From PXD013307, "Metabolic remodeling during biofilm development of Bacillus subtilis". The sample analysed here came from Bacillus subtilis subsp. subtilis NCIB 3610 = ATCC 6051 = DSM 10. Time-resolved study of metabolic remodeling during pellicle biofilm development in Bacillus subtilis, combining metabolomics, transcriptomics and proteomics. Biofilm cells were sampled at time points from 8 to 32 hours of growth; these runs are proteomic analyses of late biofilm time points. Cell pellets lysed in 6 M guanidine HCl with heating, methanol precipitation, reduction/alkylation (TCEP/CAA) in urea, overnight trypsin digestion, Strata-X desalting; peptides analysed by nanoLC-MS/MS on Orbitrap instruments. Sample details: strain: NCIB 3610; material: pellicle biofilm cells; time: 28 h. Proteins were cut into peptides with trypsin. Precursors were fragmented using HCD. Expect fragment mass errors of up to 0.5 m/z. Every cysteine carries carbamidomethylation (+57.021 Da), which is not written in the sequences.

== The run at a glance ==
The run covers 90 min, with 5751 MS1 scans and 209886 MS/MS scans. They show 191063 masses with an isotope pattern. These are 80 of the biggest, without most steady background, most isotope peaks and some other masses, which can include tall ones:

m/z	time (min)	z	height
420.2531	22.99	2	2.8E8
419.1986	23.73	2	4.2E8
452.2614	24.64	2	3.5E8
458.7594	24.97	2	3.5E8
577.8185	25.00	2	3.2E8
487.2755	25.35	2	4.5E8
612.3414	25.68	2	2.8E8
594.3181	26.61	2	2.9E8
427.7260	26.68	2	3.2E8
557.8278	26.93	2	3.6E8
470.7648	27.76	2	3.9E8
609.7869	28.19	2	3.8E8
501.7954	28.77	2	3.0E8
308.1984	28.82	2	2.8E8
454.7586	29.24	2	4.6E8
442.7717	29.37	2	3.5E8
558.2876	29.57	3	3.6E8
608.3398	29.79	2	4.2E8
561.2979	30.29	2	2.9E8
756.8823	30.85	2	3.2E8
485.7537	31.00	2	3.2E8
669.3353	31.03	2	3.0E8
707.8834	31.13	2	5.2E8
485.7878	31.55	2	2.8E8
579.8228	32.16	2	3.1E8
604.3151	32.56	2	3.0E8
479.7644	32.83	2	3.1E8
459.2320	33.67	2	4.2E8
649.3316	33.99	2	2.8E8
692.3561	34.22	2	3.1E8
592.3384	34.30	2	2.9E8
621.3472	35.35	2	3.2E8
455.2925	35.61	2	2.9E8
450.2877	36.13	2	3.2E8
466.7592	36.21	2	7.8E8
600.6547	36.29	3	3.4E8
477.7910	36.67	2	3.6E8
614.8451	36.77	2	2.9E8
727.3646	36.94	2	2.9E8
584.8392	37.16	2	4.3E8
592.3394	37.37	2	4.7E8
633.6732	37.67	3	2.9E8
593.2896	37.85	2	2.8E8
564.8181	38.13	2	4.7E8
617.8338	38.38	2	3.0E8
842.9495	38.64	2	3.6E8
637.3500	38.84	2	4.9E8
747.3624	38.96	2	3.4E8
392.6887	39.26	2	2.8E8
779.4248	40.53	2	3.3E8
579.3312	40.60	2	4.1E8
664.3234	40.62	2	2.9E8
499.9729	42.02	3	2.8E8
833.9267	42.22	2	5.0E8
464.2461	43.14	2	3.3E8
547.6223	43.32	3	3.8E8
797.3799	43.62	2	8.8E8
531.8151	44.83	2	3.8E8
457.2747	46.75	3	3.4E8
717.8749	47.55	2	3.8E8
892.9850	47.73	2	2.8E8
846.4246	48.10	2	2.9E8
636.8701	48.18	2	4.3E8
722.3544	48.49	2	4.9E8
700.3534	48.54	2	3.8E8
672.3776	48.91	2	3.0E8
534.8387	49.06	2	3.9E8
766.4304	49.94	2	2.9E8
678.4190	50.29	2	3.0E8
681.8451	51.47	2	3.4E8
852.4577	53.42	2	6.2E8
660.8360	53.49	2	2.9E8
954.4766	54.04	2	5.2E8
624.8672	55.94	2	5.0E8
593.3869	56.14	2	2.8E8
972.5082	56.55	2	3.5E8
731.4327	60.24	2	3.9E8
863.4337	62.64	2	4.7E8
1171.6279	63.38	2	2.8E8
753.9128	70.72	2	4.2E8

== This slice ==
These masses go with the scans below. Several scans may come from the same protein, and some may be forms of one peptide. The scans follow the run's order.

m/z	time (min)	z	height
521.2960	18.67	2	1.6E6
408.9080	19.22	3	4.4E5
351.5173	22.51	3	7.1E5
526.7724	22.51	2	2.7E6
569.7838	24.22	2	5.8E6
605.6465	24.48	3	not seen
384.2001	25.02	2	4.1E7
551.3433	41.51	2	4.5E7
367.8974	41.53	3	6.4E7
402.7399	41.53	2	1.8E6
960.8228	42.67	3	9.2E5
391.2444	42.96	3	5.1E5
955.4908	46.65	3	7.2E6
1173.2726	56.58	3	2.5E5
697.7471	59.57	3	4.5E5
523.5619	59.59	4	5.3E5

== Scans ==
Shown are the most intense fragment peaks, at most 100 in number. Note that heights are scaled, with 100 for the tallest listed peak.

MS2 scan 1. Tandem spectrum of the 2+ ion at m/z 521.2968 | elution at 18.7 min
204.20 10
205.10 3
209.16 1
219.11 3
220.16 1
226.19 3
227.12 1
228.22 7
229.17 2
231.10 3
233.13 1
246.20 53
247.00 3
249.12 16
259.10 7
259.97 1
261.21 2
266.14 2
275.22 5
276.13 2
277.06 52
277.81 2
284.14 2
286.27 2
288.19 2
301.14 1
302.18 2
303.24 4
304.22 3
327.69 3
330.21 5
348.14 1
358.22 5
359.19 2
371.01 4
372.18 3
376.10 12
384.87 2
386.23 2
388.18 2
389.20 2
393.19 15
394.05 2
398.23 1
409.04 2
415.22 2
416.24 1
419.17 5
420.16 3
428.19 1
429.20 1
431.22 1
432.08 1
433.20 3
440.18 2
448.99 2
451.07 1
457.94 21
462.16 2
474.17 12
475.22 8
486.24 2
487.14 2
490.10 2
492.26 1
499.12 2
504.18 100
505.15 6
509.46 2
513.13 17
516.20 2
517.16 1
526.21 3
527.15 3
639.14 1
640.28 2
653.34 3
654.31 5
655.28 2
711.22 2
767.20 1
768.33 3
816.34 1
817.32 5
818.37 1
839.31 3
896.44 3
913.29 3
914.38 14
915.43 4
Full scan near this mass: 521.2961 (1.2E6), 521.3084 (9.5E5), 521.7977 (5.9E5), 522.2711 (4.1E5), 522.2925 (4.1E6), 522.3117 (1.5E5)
Best hit: KPYHQIAGK - leaning, 75%; something unlisted - doubtful, 25%
Labelled peaks: 513.13 [precursor-17(2+)], 204.20 [y_2], 275.22 [y_3], 654.31 [b_5], 653.34 [y_6], 226.19 [b_2], 526.21 [b_4], 896.44 [y_8-17], 655.28 [b_5+i]

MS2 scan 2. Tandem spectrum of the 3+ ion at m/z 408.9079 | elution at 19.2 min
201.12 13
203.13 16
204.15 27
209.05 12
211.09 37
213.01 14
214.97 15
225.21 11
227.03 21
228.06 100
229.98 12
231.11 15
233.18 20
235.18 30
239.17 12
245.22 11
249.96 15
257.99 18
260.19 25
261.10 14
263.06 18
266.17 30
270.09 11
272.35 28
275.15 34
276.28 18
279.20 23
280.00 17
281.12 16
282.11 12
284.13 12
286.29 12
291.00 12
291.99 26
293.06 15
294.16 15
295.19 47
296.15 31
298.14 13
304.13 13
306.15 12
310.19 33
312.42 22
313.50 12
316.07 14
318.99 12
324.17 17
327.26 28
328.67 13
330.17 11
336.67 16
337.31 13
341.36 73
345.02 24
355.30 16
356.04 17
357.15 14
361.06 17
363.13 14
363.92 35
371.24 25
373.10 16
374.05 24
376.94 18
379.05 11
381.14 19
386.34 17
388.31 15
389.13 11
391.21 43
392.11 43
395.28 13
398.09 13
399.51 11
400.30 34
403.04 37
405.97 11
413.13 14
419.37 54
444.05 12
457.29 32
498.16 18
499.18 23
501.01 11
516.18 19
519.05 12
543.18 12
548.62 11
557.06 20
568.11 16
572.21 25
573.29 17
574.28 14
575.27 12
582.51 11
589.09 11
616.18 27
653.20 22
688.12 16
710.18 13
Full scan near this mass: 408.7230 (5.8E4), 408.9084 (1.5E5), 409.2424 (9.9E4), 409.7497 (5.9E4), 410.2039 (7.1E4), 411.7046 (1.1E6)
Best hit: IK(but)PYHQIAGK - fairly confident, 85%; something unlisted - doubtful, 15%
Labelled peaks: 341.36 [b_8(3+)], 419.37 [b_6(2+)], 391.21 [b_3-18], 403.04 [precursor-18(3+)], 275.15 [y_3], 457.29 [y_8(2+)], 327.26 [y_6(2+)], 204.15 [y_2], 355.30 [b_5(2+)], 388.31 [y_4]

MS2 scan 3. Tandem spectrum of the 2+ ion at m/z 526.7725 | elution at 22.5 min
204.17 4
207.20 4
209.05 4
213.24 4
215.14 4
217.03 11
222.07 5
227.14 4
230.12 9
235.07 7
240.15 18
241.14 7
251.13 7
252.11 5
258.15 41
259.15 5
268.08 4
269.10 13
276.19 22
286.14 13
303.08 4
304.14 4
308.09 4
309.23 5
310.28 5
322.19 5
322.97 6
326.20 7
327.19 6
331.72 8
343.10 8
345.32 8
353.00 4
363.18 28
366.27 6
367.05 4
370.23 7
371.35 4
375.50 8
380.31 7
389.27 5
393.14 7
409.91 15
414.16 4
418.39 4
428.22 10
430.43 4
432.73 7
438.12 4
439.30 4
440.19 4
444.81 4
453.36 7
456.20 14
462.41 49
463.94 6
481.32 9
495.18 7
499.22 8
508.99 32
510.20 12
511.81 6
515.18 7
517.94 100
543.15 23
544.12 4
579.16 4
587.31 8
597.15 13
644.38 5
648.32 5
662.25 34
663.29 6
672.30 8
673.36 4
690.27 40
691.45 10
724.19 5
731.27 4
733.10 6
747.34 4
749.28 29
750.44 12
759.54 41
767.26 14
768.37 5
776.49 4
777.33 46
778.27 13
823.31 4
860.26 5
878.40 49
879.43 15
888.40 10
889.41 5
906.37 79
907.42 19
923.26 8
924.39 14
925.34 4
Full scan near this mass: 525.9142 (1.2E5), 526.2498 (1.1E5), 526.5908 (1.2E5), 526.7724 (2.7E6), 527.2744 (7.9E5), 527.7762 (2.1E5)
Best hit: ERGISFSEK - confident, 99%
Labelled peaks: 517.94 [precursor-18(2+)], 906.37 [b_8], 462.41 [y_8(2+)], 777.33 [b_7], 258.15 [a_2], 690.27 [b_6], 749.28 [y_7-18], 363.18 [y_3], 543.15 [b_5], 276.19 [y_2], 907.42 [b_8+i], 767.26 [y_7], 456.20 [b_4], 269.10 [b_2-17], 778.27 [b_7+i], 286.14 [b_2], 597.15 [y_5], 510.20 [y_4], 750.44 [y_7-18+i], 691.45 [b_6+i], 888.40 [b_8-18], 428.22 [a_4], 672.30 [b_6-18], 343.10 [b_3], 768.37 [y_7+i], 544.12 [b_5+i], 268.08 [b_2-18]

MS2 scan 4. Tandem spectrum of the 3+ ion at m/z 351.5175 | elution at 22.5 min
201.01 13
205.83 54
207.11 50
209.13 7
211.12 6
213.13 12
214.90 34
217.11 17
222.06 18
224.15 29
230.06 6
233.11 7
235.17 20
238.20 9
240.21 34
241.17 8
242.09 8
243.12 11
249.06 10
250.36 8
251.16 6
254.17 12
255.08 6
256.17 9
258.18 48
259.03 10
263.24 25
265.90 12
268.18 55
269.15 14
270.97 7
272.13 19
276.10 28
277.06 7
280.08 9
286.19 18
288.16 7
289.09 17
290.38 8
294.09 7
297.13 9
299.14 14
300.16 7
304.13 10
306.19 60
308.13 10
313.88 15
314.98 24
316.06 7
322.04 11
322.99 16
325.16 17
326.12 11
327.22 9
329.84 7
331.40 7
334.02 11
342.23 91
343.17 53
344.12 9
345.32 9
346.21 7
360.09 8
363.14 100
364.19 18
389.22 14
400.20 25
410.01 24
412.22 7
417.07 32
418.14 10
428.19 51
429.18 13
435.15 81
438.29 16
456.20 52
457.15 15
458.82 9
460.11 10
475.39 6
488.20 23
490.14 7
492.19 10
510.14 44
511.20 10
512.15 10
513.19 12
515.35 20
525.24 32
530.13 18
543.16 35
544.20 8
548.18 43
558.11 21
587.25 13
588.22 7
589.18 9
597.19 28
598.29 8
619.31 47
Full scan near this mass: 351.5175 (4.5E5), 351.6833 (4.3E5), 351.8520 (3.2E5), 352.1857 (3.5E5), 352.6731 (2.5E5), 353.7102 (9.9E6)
The same neutral mass as scan 3, in a different charge state and at about the same time. Recurring here: that scan's b_2, b_4, b_5, y_2, y_3, y_4 and y_5.
Best hit: ERGISFSEK - confident, 99%
Labelled peaks: 363.14 [y_3], 456.20 [b_4], 258.18 [a_2], 510.14 [y_4], 543.16 [b_5], 597.19 [y_5], 276.10 [y_2], 272.13 [b_5(2+)], 364.19 [y_3+i], 286.19 [b_2], 325.16 [b_3-18], 457.15 [b_4+i], 299.14 [y_5(2+)], 389.22 [b_7(2+)], 511.20 [y_4+i], 598.29 [y_5+i], 544.20 [b_5+i]

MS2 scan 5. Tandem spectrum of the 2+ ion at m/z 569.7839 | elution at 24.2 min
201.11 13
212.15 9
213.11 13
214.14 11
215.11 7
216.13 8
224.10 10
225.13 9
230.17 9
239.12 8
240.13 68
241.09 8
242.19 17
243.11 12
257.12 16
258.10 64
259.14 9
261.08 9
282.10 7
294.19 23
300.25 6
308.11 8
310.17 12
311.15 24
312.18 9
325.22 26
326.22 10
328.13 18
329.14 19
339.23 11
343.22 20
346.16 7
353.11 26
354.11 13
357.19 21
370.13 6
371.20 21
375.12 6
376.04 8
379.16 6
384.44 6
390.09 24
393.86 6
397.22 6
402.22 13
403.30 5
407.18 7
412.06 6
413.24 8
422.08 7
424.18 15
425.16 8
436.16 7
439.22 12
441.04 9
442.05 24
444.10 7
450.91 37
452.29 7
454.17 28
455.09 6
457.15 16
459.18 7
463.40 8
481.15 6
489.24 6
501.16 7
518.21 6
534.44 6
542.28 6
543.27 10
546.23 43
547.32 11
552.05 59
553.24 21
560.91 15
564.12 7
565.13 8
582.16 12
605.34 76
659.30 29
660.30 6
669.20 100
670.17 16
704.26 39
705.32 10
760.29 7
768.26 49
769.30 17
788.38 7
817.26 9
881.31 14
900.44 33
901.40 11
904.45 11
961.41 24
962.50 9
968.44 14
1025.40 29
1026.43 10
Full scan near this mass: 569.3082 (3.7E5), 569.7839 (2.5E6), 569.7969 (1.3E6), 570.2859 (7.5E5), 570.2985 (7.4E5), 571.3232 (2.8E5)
Best hit: IGSLVSQCM(ox)K - confident, 99%
Labelled peaks: 669.20 [y_5], 240.13 [b_3-18], 258.10 [b_3], 768.26 [y_6], 1025.40 [y_9], 454.17 [y_3], 353.11 [b_4-18], 294.19 [y_2], 371.20 [b_4], 343.22 [a_4], 769.30 [y_6+i], 670.17 [y_5+i], 560.91 [precursor-18(2+)], 881.31 [y_7], 968.44 [y_8], 582.16 [y_4], 1026.43 [y_9+i], 230.17 [a_3], 565.13 [y_4-17], 452.29 [b_5-18], 564.12 [y_4-18], 436.16 [y_3-18], 455.09 [y_3+i]

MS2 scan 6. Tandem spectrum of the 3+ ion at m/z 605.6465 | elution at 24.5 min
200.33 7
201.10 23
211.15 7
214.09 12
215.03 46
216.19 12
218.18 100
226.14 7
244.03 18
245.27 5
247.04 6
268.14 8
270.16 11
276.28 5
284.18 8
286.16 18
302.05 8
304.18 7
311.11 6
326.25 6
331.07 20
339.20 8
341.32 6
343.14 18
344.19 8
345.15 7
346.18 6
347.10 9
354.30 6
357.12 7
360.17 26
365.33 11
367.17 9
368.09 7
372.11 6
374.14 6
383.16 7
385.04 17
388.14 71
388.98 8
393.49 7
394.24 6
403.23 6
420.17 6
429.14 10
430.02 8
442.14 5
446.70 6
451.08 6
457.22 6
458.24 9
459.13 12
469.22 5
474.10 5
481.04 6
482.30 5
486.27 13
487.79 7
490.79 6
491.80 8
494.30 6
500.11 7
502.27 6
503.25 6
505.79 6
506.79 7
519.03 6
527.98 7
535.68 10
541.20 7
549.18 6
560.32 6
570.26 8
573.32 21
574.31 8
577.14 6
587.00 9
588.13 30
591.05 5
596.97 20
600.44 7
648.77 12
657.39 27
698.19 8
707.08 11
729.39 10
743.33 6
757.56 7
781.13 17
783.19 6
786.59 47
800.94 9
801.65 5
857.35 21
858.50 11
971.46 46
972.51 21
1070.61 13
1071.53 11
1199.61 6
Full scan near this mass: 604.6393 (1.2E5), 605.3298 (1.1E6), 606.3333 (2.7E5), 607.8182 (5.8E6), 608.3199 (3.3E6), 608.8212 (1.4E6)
Best hit: unassigned

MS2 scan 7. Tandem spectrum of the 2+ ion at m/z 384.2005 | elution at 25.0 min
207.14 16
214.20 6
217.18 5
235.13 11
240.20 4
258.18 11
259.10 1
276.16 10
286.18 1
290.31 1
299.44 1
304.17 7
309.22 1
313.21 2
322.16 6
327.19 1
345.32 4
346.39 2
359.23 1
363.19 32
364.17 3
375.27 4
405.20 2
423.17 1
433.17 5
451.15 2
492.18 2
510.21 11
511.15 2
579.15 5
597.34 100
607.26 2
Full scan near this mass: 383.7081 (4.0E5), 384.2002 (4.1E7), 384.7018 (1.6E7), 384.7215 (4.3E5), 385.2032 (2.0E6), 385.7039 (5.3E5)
Compared with scan 3, this peptide measures about 285.14 Da lighter. Recurring here: that scan's y_2, y_3, y_4 and y_5. Shifted by that mass: scan 3's b_5 to 258.18 (b_3 here).
Best hit: GISFSEK - confident, 99%
Labelled peaks: 597.34 [y_5], 363.19 [y_3], 510.21 [y_4], 258.18 [b_3], 276.16 [y_2], 240.20 [b_3-18], 375.27 [precursor-18(2+)], 345.32 [y_3-18], 364.17 [y_3+i], 511.15 [y_4+i]

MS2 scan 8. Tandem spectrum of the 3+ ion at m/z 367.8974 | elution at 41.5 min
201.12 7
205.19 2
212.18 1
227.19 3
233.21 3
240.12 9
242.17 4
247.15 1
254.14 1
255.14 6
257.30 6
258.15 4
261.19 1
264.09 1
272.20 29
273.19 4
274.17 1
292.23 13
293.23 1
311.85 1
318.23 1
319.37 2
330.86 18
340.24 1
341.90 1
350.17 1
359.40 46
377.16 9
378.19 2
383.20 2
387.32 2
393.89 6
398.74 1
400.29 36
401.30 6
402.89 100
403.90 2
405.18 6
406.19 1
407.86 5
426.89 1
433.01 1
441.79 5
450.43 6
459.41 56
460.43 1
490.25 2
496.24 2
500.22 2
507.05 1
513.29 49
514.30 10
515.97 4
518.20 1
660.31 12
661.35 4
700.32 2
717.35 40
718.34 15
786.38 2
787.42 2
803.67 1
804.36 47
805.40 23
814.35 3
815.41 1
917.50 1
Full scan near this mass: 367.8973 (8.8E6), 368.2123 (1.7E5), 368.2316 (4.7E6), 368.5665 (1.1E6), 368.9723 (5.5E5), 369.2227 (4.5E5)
Best hit: ALLSGFLKPR - confident, 99%
Labelled peaks: 402.89 [y_7(2+)], 459.41 [y_8(2+)], 513.29 [y_4], 804.36 [y_7], 359.40 [y_6(2+)], 717.35 [y_6], 400.29 [y_3], 272.20 [y_2], 805.40 [y_7+i], 330.86 [y_5(2+)], 718.34 [y_6+i], 660.31 [y_5], 514.30 [y_4+i], 240.12 [y_6(3+)], 401.30 [y_3+i], 257.30 [y_4(2+)], 255.14 [y_2-17], 661.35 [y_5+i], 515.97 [y_9(2+)], 787.42 [y_7-17], 383.20 [y_3-17], 786.38 [y_7-18]

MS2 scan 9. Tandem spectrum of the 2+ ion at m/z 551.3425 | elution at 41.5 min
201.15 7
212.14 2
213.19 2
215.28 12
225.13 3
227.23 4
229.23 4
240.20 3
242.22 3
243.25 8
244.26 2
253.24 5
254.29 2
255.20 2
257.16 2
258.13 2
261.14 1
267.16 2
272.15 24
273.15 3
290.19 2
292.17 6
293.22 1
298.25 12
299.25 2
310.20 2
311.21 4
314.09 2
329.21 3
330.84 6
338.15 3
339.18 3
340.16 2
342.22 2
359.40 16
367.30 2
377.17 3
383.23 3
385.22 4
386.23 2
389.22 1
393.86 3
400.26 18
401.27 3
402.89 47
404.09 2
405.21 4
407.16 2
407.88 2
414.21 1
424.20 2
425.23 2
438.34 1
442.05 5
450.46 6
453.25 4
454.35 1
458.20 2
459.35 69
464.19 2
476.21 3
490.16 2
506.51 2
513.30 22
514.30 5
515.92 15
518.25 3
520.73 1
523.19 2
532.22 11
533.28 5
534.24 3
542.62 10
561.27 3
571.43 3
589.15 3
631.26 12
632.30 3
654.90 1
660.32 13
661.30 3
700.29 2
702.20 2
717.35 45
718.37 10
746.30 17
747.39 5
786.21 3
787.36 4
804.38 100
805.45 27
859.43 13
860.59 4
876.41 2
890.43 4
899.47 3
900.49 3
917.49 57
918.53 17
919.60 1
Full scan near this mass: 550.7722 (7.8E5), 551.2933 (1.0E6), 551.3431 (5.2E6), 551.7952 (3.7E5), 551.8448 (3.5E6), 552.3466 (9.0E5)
The same neutral mass as scan 8, at another charge and at about the same time. Shared peaks include scan 8's y_4, y_5, y_6, y_6(2+), y_7, y_7(2+), y_8(2+) and y_9(2+).
Best hit: ALLSGFLKPR - confident, 99%
Labelled peaks: 804.38 [y_7], 459.35 [y_8(2+)], 917.49 [y_8], 402.89 [y_7(2+)], 717.35 [y_6], 805.45 [y_7+i], 272.15 [y_2], 513.30 [y_4], 400.26 [y_3], 918.53 [y_8+i], 359.40 [y_6(2+)], 515.92 [y_9(2+)], 660.32 [y_5], 298.25 [b_3], 718.37 [y_6+i], 542.62 [precursor-18(2+)], 514.30 [y_4+i], 385.22 [b_4], 787.36 [y_7-17], 900.49 [y_8-17], 661.30 [y_5+i], 401.27 [y_3+i], 383.23 [y_3-17], 424.20 [b_5-18]

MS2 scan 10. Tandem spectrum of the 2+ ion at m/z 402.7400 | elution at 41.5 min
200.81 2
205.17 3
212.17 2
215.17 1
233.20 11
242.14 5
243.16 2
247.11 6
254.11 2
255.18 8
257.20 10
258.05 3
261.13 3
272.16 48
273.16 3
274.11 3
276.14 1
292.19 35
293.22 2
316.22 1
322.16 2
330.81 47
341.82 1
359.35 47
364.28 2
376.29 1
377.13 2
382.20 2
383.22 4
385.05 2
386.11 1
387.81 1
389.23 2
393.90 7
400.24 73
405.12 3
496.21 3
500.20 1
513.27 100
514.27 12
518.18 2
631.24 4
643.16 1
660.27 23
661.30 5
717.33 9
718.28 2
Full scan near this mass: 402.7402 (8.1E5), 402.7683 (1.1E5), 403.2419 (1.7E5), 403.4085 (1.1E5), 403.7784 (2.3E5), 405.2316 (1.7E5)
Against scan 8, this peptide measures about 297.20 Da lighter. The two peak together, so the shorter may have broken off the longer in the ion source. Shared peaks include that scan's y_2, y_3, y_4, y_4(2+), y_5, y_5(2+), y_6 and y_6(2+).
Best hit: SGFLKPR - confident, 99%
Labelled peaks: 513.27 [y_4], 400.24 [y_3], 272.16 [y_2], 359.35 [y_6(2+)], 330.81 [y_5(2+)], 292.19 [b_3], 660.27 [y_5], 514.27 [y_4+i], 257.20 [y_4(2+)], 717.33 [y_6], 255.18 [y_2-17], 661.30 [y_5+i], 383.22 [y_3-17], 496.21 [y_4-17], 405.12 [b_4], 377.13 [a_4], 718.28 [y_6+i]

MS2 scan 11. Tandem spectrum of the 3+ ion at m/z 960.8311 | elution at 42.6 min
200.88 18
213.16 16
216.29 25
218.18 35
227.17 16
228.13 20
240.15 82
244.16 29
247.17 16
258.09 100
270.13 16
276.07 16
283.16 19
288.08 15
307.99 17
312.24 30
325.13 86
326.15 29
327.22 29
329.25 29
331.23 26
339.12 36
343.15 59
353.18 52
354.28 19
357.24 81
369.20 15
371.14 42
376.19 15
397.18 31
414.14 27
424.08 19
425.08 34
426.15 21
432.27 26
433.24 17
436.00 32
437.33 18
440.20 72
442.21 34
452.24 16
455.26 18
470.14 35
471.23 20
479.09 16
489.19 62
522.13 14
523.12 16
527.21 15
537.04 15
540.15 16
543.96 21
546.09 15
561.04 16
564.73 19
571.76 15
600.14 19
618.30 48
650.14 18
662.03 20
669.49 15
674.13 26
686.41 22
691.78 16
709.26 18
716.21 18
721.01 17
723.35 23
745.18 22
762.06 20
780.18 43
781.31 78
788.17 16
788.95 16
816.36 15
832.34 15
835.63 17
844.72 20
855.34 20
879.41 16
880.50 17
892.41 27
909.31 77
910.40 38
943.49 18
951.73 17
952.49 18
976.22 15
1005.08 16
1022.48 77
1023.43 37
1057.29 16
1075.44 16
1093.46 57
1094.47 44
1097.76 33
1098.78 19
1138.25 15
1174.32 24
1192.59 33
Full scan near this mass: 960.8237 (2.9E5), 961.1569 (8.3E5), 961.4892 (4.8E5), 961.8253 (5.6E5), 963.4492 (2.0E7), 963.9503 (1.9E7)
Best hit: IGSLVSQCM(ox)KEPVQDVAIQYEGTIAK - fairly confident, 90%
Labelled peaks: 258.09 [b_3], 781.31 [y_7], 1022.48 [y_9], 909.31 [y_8], 489.19 [y_5], 1093.46 [y_10], 353.18 [b_4-18], 618.30 [y_6], 1094.47 [y_10+i], 371.14 [b_4], 910.40 [y_8+i], 1023.43 [y_9+i], 218.18 [y_2], 470.14 [b_5], 1192.59 [y_11], 414.14 [y_4-18], 892.41 [y_8-17], 432.27 [y_4], 331.23 [y_3], 723.35 [b_13(2+)], 844.72 [b_15(2+)], 455.26 [y_8(2+)], 452.24 [b_5-18], 816.36 [y_15(2+)]

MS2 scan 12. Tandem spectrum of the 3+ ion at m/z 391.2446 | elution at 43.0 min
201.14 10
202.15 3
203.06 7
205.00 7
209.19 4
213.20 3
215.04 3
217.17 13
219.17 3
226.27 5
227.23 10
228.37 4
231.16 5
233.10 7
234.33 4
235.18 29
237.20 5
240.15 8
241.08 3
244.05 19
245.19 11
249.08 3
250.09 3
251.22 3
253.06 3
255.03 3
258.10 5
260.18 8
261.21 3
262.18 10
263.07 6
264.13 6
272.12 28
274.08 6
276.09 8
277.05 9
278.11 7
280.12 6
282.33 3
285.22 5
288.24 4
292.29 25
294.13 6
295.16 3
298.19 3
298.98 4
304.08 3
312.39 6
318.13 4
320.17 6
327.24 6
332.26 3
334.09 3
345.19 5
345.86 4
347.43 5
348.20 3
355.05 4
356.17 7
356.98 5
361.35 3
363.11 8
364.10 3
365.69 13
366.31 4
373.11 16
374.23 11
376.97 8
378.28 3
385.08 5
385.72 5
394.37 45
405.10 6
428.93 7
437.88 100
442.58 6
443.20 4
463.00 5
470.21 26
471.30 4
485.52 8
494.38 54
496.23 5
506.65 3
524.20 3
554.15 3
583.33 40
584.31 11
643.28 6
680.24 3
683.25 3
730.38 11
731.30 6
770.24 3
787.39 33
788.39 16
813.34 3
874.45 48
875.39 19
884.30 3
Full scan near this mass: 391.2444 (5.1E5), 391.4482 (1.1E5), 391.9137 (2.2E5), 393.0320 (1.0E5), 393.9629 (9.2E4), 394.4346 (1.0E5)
Compared with scan 9, the neutral mass is about 70.04 Da heavier. The peaks in common include scan 9's b_3 and y_2. Shifted by that mass, divided by the ion's charge: scan 9's y_3 to 470.21, y_4 to 583.33, y_5 to 730.38, y_6 to 787.39, y_6(2+) to 394.37.
Best hit: ALLSGFLK(but)PR - fairly confident, 90%
Labelled peaks: 437.88 [y_7(2+)], 494.38 [y_8(2+)], 874.45 [y_7], 394.37 [y_6(2+)], 583.33 [y_4], 787.39 [y_6], 272.12 [y_2], 470.21 [y_3], 292.29 [y_4(2+) or y_7(3+)], 875.39 [y_7+i], 244.05 [y_5(3+)], 788.39 [y_6+i], 365.69 [y_5(2+)], 584.31 [y_4+i], 730.38 [y_5], 731.30 [y_5+i], 471.30 [y_3+i], 298.19 [b_3]

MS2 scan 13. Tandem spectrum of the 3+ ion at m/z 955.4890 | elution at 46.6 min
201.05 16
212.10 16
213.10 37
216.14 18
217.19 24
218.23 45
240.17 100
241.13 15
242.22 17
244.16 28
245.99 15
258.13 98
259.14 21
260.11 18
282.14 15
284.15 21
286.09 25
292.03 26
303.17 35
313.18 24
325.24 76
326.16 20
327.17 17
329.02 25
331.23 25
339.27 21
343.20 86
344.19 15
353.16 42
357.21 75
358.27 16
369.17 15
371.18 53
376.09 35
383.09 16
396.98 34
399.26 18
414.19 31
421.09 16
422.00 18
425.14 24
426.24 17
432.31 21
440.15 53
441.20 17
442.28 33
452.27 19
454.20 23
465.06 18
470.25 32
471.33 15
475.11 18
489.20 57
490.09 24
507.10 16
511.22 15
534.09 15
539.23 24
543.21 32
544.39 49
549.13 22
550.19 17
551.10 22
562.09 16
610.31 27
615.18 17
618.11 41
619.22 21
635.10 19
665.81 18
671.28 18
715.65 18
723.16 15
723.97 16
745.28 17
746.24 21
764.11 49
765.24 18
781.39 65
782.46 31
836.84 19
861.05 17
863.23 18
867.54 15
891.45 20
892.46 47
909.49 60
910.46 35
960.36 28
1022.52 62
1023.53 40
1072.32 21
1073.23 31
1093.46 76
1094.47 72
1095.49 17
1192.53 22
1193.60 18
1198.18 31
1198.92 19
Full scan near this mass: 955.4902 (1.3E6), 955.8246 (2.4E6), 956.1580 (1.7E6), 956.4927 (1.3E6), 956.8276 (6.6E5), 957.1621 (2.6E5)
Compared with scan 11, the neutral mass is about 16.03 Da lighter. The peaks in common include that scan's y_4, y_5, y_6, y_7, y_8, y_9, y_10 and y_11. Shifted by that mass, divided by the ion's charge: scan 11's b_13(2+) to 715.65, b_15(2+) to 836.84.
Best hit: IGSLVSQCMKEPVQDVAIQYEGTIAK - confident, 99%
Labelled peaks: 258.13 [b_3], 1093.46 [y_10], 781.39 [y_7], 1022.52 [y_9], 909.49 [y_8], 489.20 [y_5], 371.18 [b_4], 218.23 [y_2], 618.11 [y_6], 1023.53 [y_9+i], 910.46 [y_8+i], 470.25 [b_5], 1198.18 [y_21(2+)], 782.46 [y_7+i], 331.23 [y_3], 539.23 [b_6-18], 313.18 [y_3-18], 490.09 [y_5+i], 1192.53 [y_11], 619.22 [y_6+i], 432.31 [y_4], 891.45 [y_8-18], 452.27 [b_5-18], 836.84 [b_15(2+)], 1193.60 [y_11+i], 665.81 [b_12(2+)], 715.65 [b_13(2+)]

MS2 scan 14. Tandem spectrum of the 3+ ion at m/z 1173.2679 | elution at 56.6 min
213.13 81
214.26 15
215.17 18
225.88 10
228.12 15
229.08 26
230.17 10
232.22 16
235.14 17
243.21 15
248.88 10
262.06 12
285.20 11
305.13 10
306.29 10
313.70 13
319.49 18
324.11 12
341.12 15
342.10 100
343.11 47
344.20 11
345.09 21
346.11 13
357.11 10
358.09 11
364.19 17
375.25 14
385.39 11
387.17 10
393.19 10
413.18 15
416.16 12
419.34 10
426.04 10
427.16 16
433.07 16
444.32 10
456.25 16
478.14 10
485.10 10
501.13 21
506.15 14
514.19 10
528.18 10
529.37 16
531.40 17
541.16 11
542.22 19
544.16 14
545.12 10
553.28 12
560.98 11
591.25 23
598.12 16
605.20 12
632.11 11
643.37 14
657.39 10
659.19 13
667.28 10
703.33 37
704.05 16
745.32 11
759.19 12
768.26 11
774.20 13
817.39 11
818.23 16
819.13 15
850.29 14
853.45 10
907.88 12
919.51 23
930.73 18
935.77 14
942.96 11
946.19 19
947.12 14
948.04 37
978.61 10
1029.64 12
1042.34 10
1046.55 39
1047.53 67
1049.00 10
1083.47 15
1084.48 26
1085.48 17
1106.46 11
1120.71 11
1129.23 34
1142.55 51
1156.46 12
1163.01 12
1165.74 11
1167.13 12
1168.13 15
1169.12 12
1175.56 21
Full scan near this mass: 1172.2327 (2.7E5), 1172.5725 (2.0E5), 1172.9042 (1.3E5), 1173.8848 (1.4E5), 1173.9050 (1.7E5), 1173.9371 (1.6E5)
Best hit: IVEIN(deam)GFNIDFYPTGHLVYIQHQDTTGVIGR - tentative, 55%; IVEINGFNIDFYPTGHLVYIQ(deam)HQDTTGVIGR - doubtful, 15%; IVEINGFNIDFYPTGHLVYIQHQDTTGVIGR isolated at M+1 - doubtful, 10%; something unlisted - doubtful, 20%
Labelled peaks (best match): 342.10 [b_3], 213.13 [b_2], 1046.55 [y_19(2+)], 703.33 [y_7], 501.13 [y_5], 345.09 [y_3], 818.23 [y_8], 232.22 [y_2], 1083.47 [y_10], 850.29 [y_15(2+)], 774.20 [b_7], 324.11 [b_3-18], 444.32 [y_4]

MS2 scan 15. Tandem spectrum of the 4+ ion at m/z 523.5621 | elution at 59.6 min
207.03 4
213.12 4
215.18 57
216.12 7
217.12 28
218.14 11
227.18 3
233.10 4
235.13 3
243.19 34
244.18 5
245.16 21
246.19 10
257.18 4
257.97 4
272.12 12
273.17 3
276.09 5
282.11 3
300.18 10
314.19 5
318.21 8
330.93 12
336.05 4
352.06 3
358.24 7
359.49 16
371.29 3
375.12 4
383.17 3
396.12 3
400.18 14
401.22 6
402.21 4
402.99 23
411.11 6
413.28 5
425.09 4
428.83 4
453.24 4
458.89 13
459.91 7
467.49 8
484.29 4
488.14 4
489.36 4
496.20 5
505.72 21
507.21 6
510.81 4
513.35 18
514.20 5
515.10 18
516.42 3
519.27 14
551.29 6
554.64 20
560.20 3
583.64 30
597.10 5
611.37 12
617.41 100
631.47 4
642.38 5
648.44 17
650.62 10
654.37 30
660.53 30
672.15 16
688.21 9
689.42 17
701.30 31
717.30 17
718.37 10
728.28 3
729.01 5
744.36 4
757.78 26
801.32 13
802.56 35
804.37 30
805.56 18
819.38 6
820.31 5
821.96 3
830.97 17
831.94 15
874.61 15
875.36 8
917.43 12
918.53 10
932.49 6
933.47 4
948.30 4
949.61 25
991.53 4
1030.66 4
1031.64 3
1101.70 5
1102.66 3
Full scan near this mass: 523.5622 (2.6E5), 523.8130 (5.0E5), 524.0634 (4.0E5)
Against scan 9, the neutral mass is about 989.55 Da heavier. The peaks in common include that scan's y_3, y_4, y_5, y_6, y_6(2+), y_7, y_7(2+) and y_8.
Best hit: LETSFITK(but)ALLSGFLKPR - fairly confident, 85%; something unlisted - doubtful, 15%
Labelled peaks: 617.41 [y_16(3+)], 215.18 [a_2], 243.19 [b_2], 701.30 [y_12(2+)], 583.64 [y_15(3+)], 804.37 [y_7], 660.53 [y_5], 757.78 [y_13(2+)], 402.99 [y_7(2+)], 505.72 [y_13(3+)], 554.64 [y_14(3+)], 513.35 [y_4], 805.56 [y_7+i], 830.97 [y_14(2+)], 717.30 [y_6], 359.49 [y_6(2+)], 874.61 [y_15(2+)], 400.18 [y_3], 519.27 [precursor-18(4+)], 272.12 [y_2], 917.43 [y_8], 330.93 [y_5(2+)], 650.62 [y_11(2+)], 718.37 [y_6+i], 688.21 [b_12(2+)], 401.22 [y_3+i], 1101.70 [y_10], 514.20 [y_4+i], 1030.66 [y_9], 1031.64 [y_9+i], 1102.66 [y_10+i]

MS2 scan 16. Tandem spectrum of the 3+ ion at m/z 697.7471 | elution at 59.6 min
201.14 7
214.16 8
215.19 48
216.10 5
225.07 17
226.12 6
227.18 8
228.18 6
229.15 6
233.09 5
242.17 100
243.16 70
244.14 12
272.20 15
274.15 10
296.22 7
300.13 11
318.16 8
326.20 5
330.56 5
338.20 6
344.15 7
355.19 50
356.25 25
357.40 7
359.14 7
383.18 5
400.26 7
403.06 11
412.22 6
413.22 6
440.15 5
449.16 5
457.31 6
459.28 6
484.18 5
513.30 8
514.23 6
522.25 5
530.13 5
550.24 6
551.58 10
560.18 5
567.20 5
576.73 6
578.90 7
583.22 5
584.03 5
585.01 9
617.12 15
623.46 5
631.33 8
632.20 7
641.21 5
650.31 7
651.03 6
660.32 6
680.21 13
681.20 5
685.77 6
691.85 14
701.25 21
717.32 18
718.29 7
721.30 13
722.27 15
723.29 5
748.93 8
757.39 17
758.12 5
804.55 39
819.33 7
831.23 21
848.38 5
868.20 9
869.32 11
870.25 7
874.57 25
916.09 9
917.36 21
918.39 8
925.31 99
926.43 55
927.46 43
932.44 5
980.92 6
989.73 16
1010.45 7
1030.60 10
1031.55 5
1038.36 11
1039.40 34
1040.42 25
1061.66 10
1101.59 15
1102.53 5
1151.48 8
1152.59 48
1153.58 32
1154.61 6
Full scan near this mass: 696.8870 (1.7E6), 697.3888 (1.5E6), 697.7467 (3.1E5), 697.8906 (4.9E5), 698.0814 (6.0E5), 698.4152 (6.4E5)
Same neutral mass as scan 15, in a different charge state and at about the same time. Recurring here: scan 15's y_8, y_9, y_10, y_12(2+), y_13(2+), y_14(2+), y_15(2+) and y_16(3+).
Best hit: LETSFITK(but)ALLSGFLKPR - fairly confident, 90%
Labelled peaks: 925.31 [y_16(2+)], 215.19 [a_2], 804.55 [y_7], 874.57 [y_15(2+)], 917.36 [y_8], 701.25 [y_12(2+)], 831.23 [y_14(2+)], 717.32 [y_6], 225.07 [b_2-18], 757.39 [y_13(2+)], 989.73 [y_17(2+)], 617.12 [y_16(3+)], 272.20 [y_2], 1101.59 [y_10], 403.06 [y_7(2+) or a_4], 1030.60 [y_9], 1061.66 [b_9], 551.58 [y_10(2+)], 916.09 [y_16-18(2+)], 513.30 [y_4], 918.39 [y_8+i], 344.15 [b_3], 400.26 [y_3], 718.29 [y_6+i], 413.22 [b_4-18], 1102.53 [y_10+i], 1031.55 [y_9+i]

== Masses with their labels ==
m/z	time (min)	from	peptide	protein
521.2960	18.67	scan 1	KPYHQIAGK (uncertain)	serA, if the peptide is right
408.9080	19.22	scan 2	IK(but)PYHQIAGK	serA
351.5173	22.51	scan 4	ERGISFSEK	serA
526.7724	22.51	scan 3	ERGISFSEK	serA
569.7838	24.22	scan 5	IGSLVSQCM(ox)K	serA
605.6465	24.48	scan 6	unknown	-
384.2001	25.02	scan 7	GISFSEK	serA
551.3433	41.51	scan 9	ALLSGFLKPR	serA
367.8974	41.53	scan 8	ALLSGFLKPR	serA
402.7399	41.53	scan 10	SGFLKPR	serA
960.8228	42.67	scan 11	IGSLVSQCM(ox)KEPVQDVAIQYEGTIAK	serA
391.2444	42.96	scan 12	ALLSGFLK(but)PR	serA
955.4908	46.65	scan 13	IGSLVSQCMKEPVQDVAIQYEGTIAK	serA
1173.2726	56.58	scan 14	IVEIN(deam)GFNIDFYPTGHLVYIQHQDTTGVIGR (uncertain)	serA, if the peptide is right
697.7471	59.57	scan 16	LETSFITK(but)ALLSGFLKPR	serA
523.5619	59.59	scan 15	LETSFITK(but)ALLSGFLKPR	serA

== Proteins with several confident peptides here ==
- Scans 2, 3, 4, 5, 7, 8, 9, 10, 11, 12, 13, 15 and 16: 8 peptides of D-3-phosphoglycerate dehydrogenase (serA, P35136). These scans cover residues 322-375 and 391-399 of its 525 residues. Scans 1 and 14 may belong here too.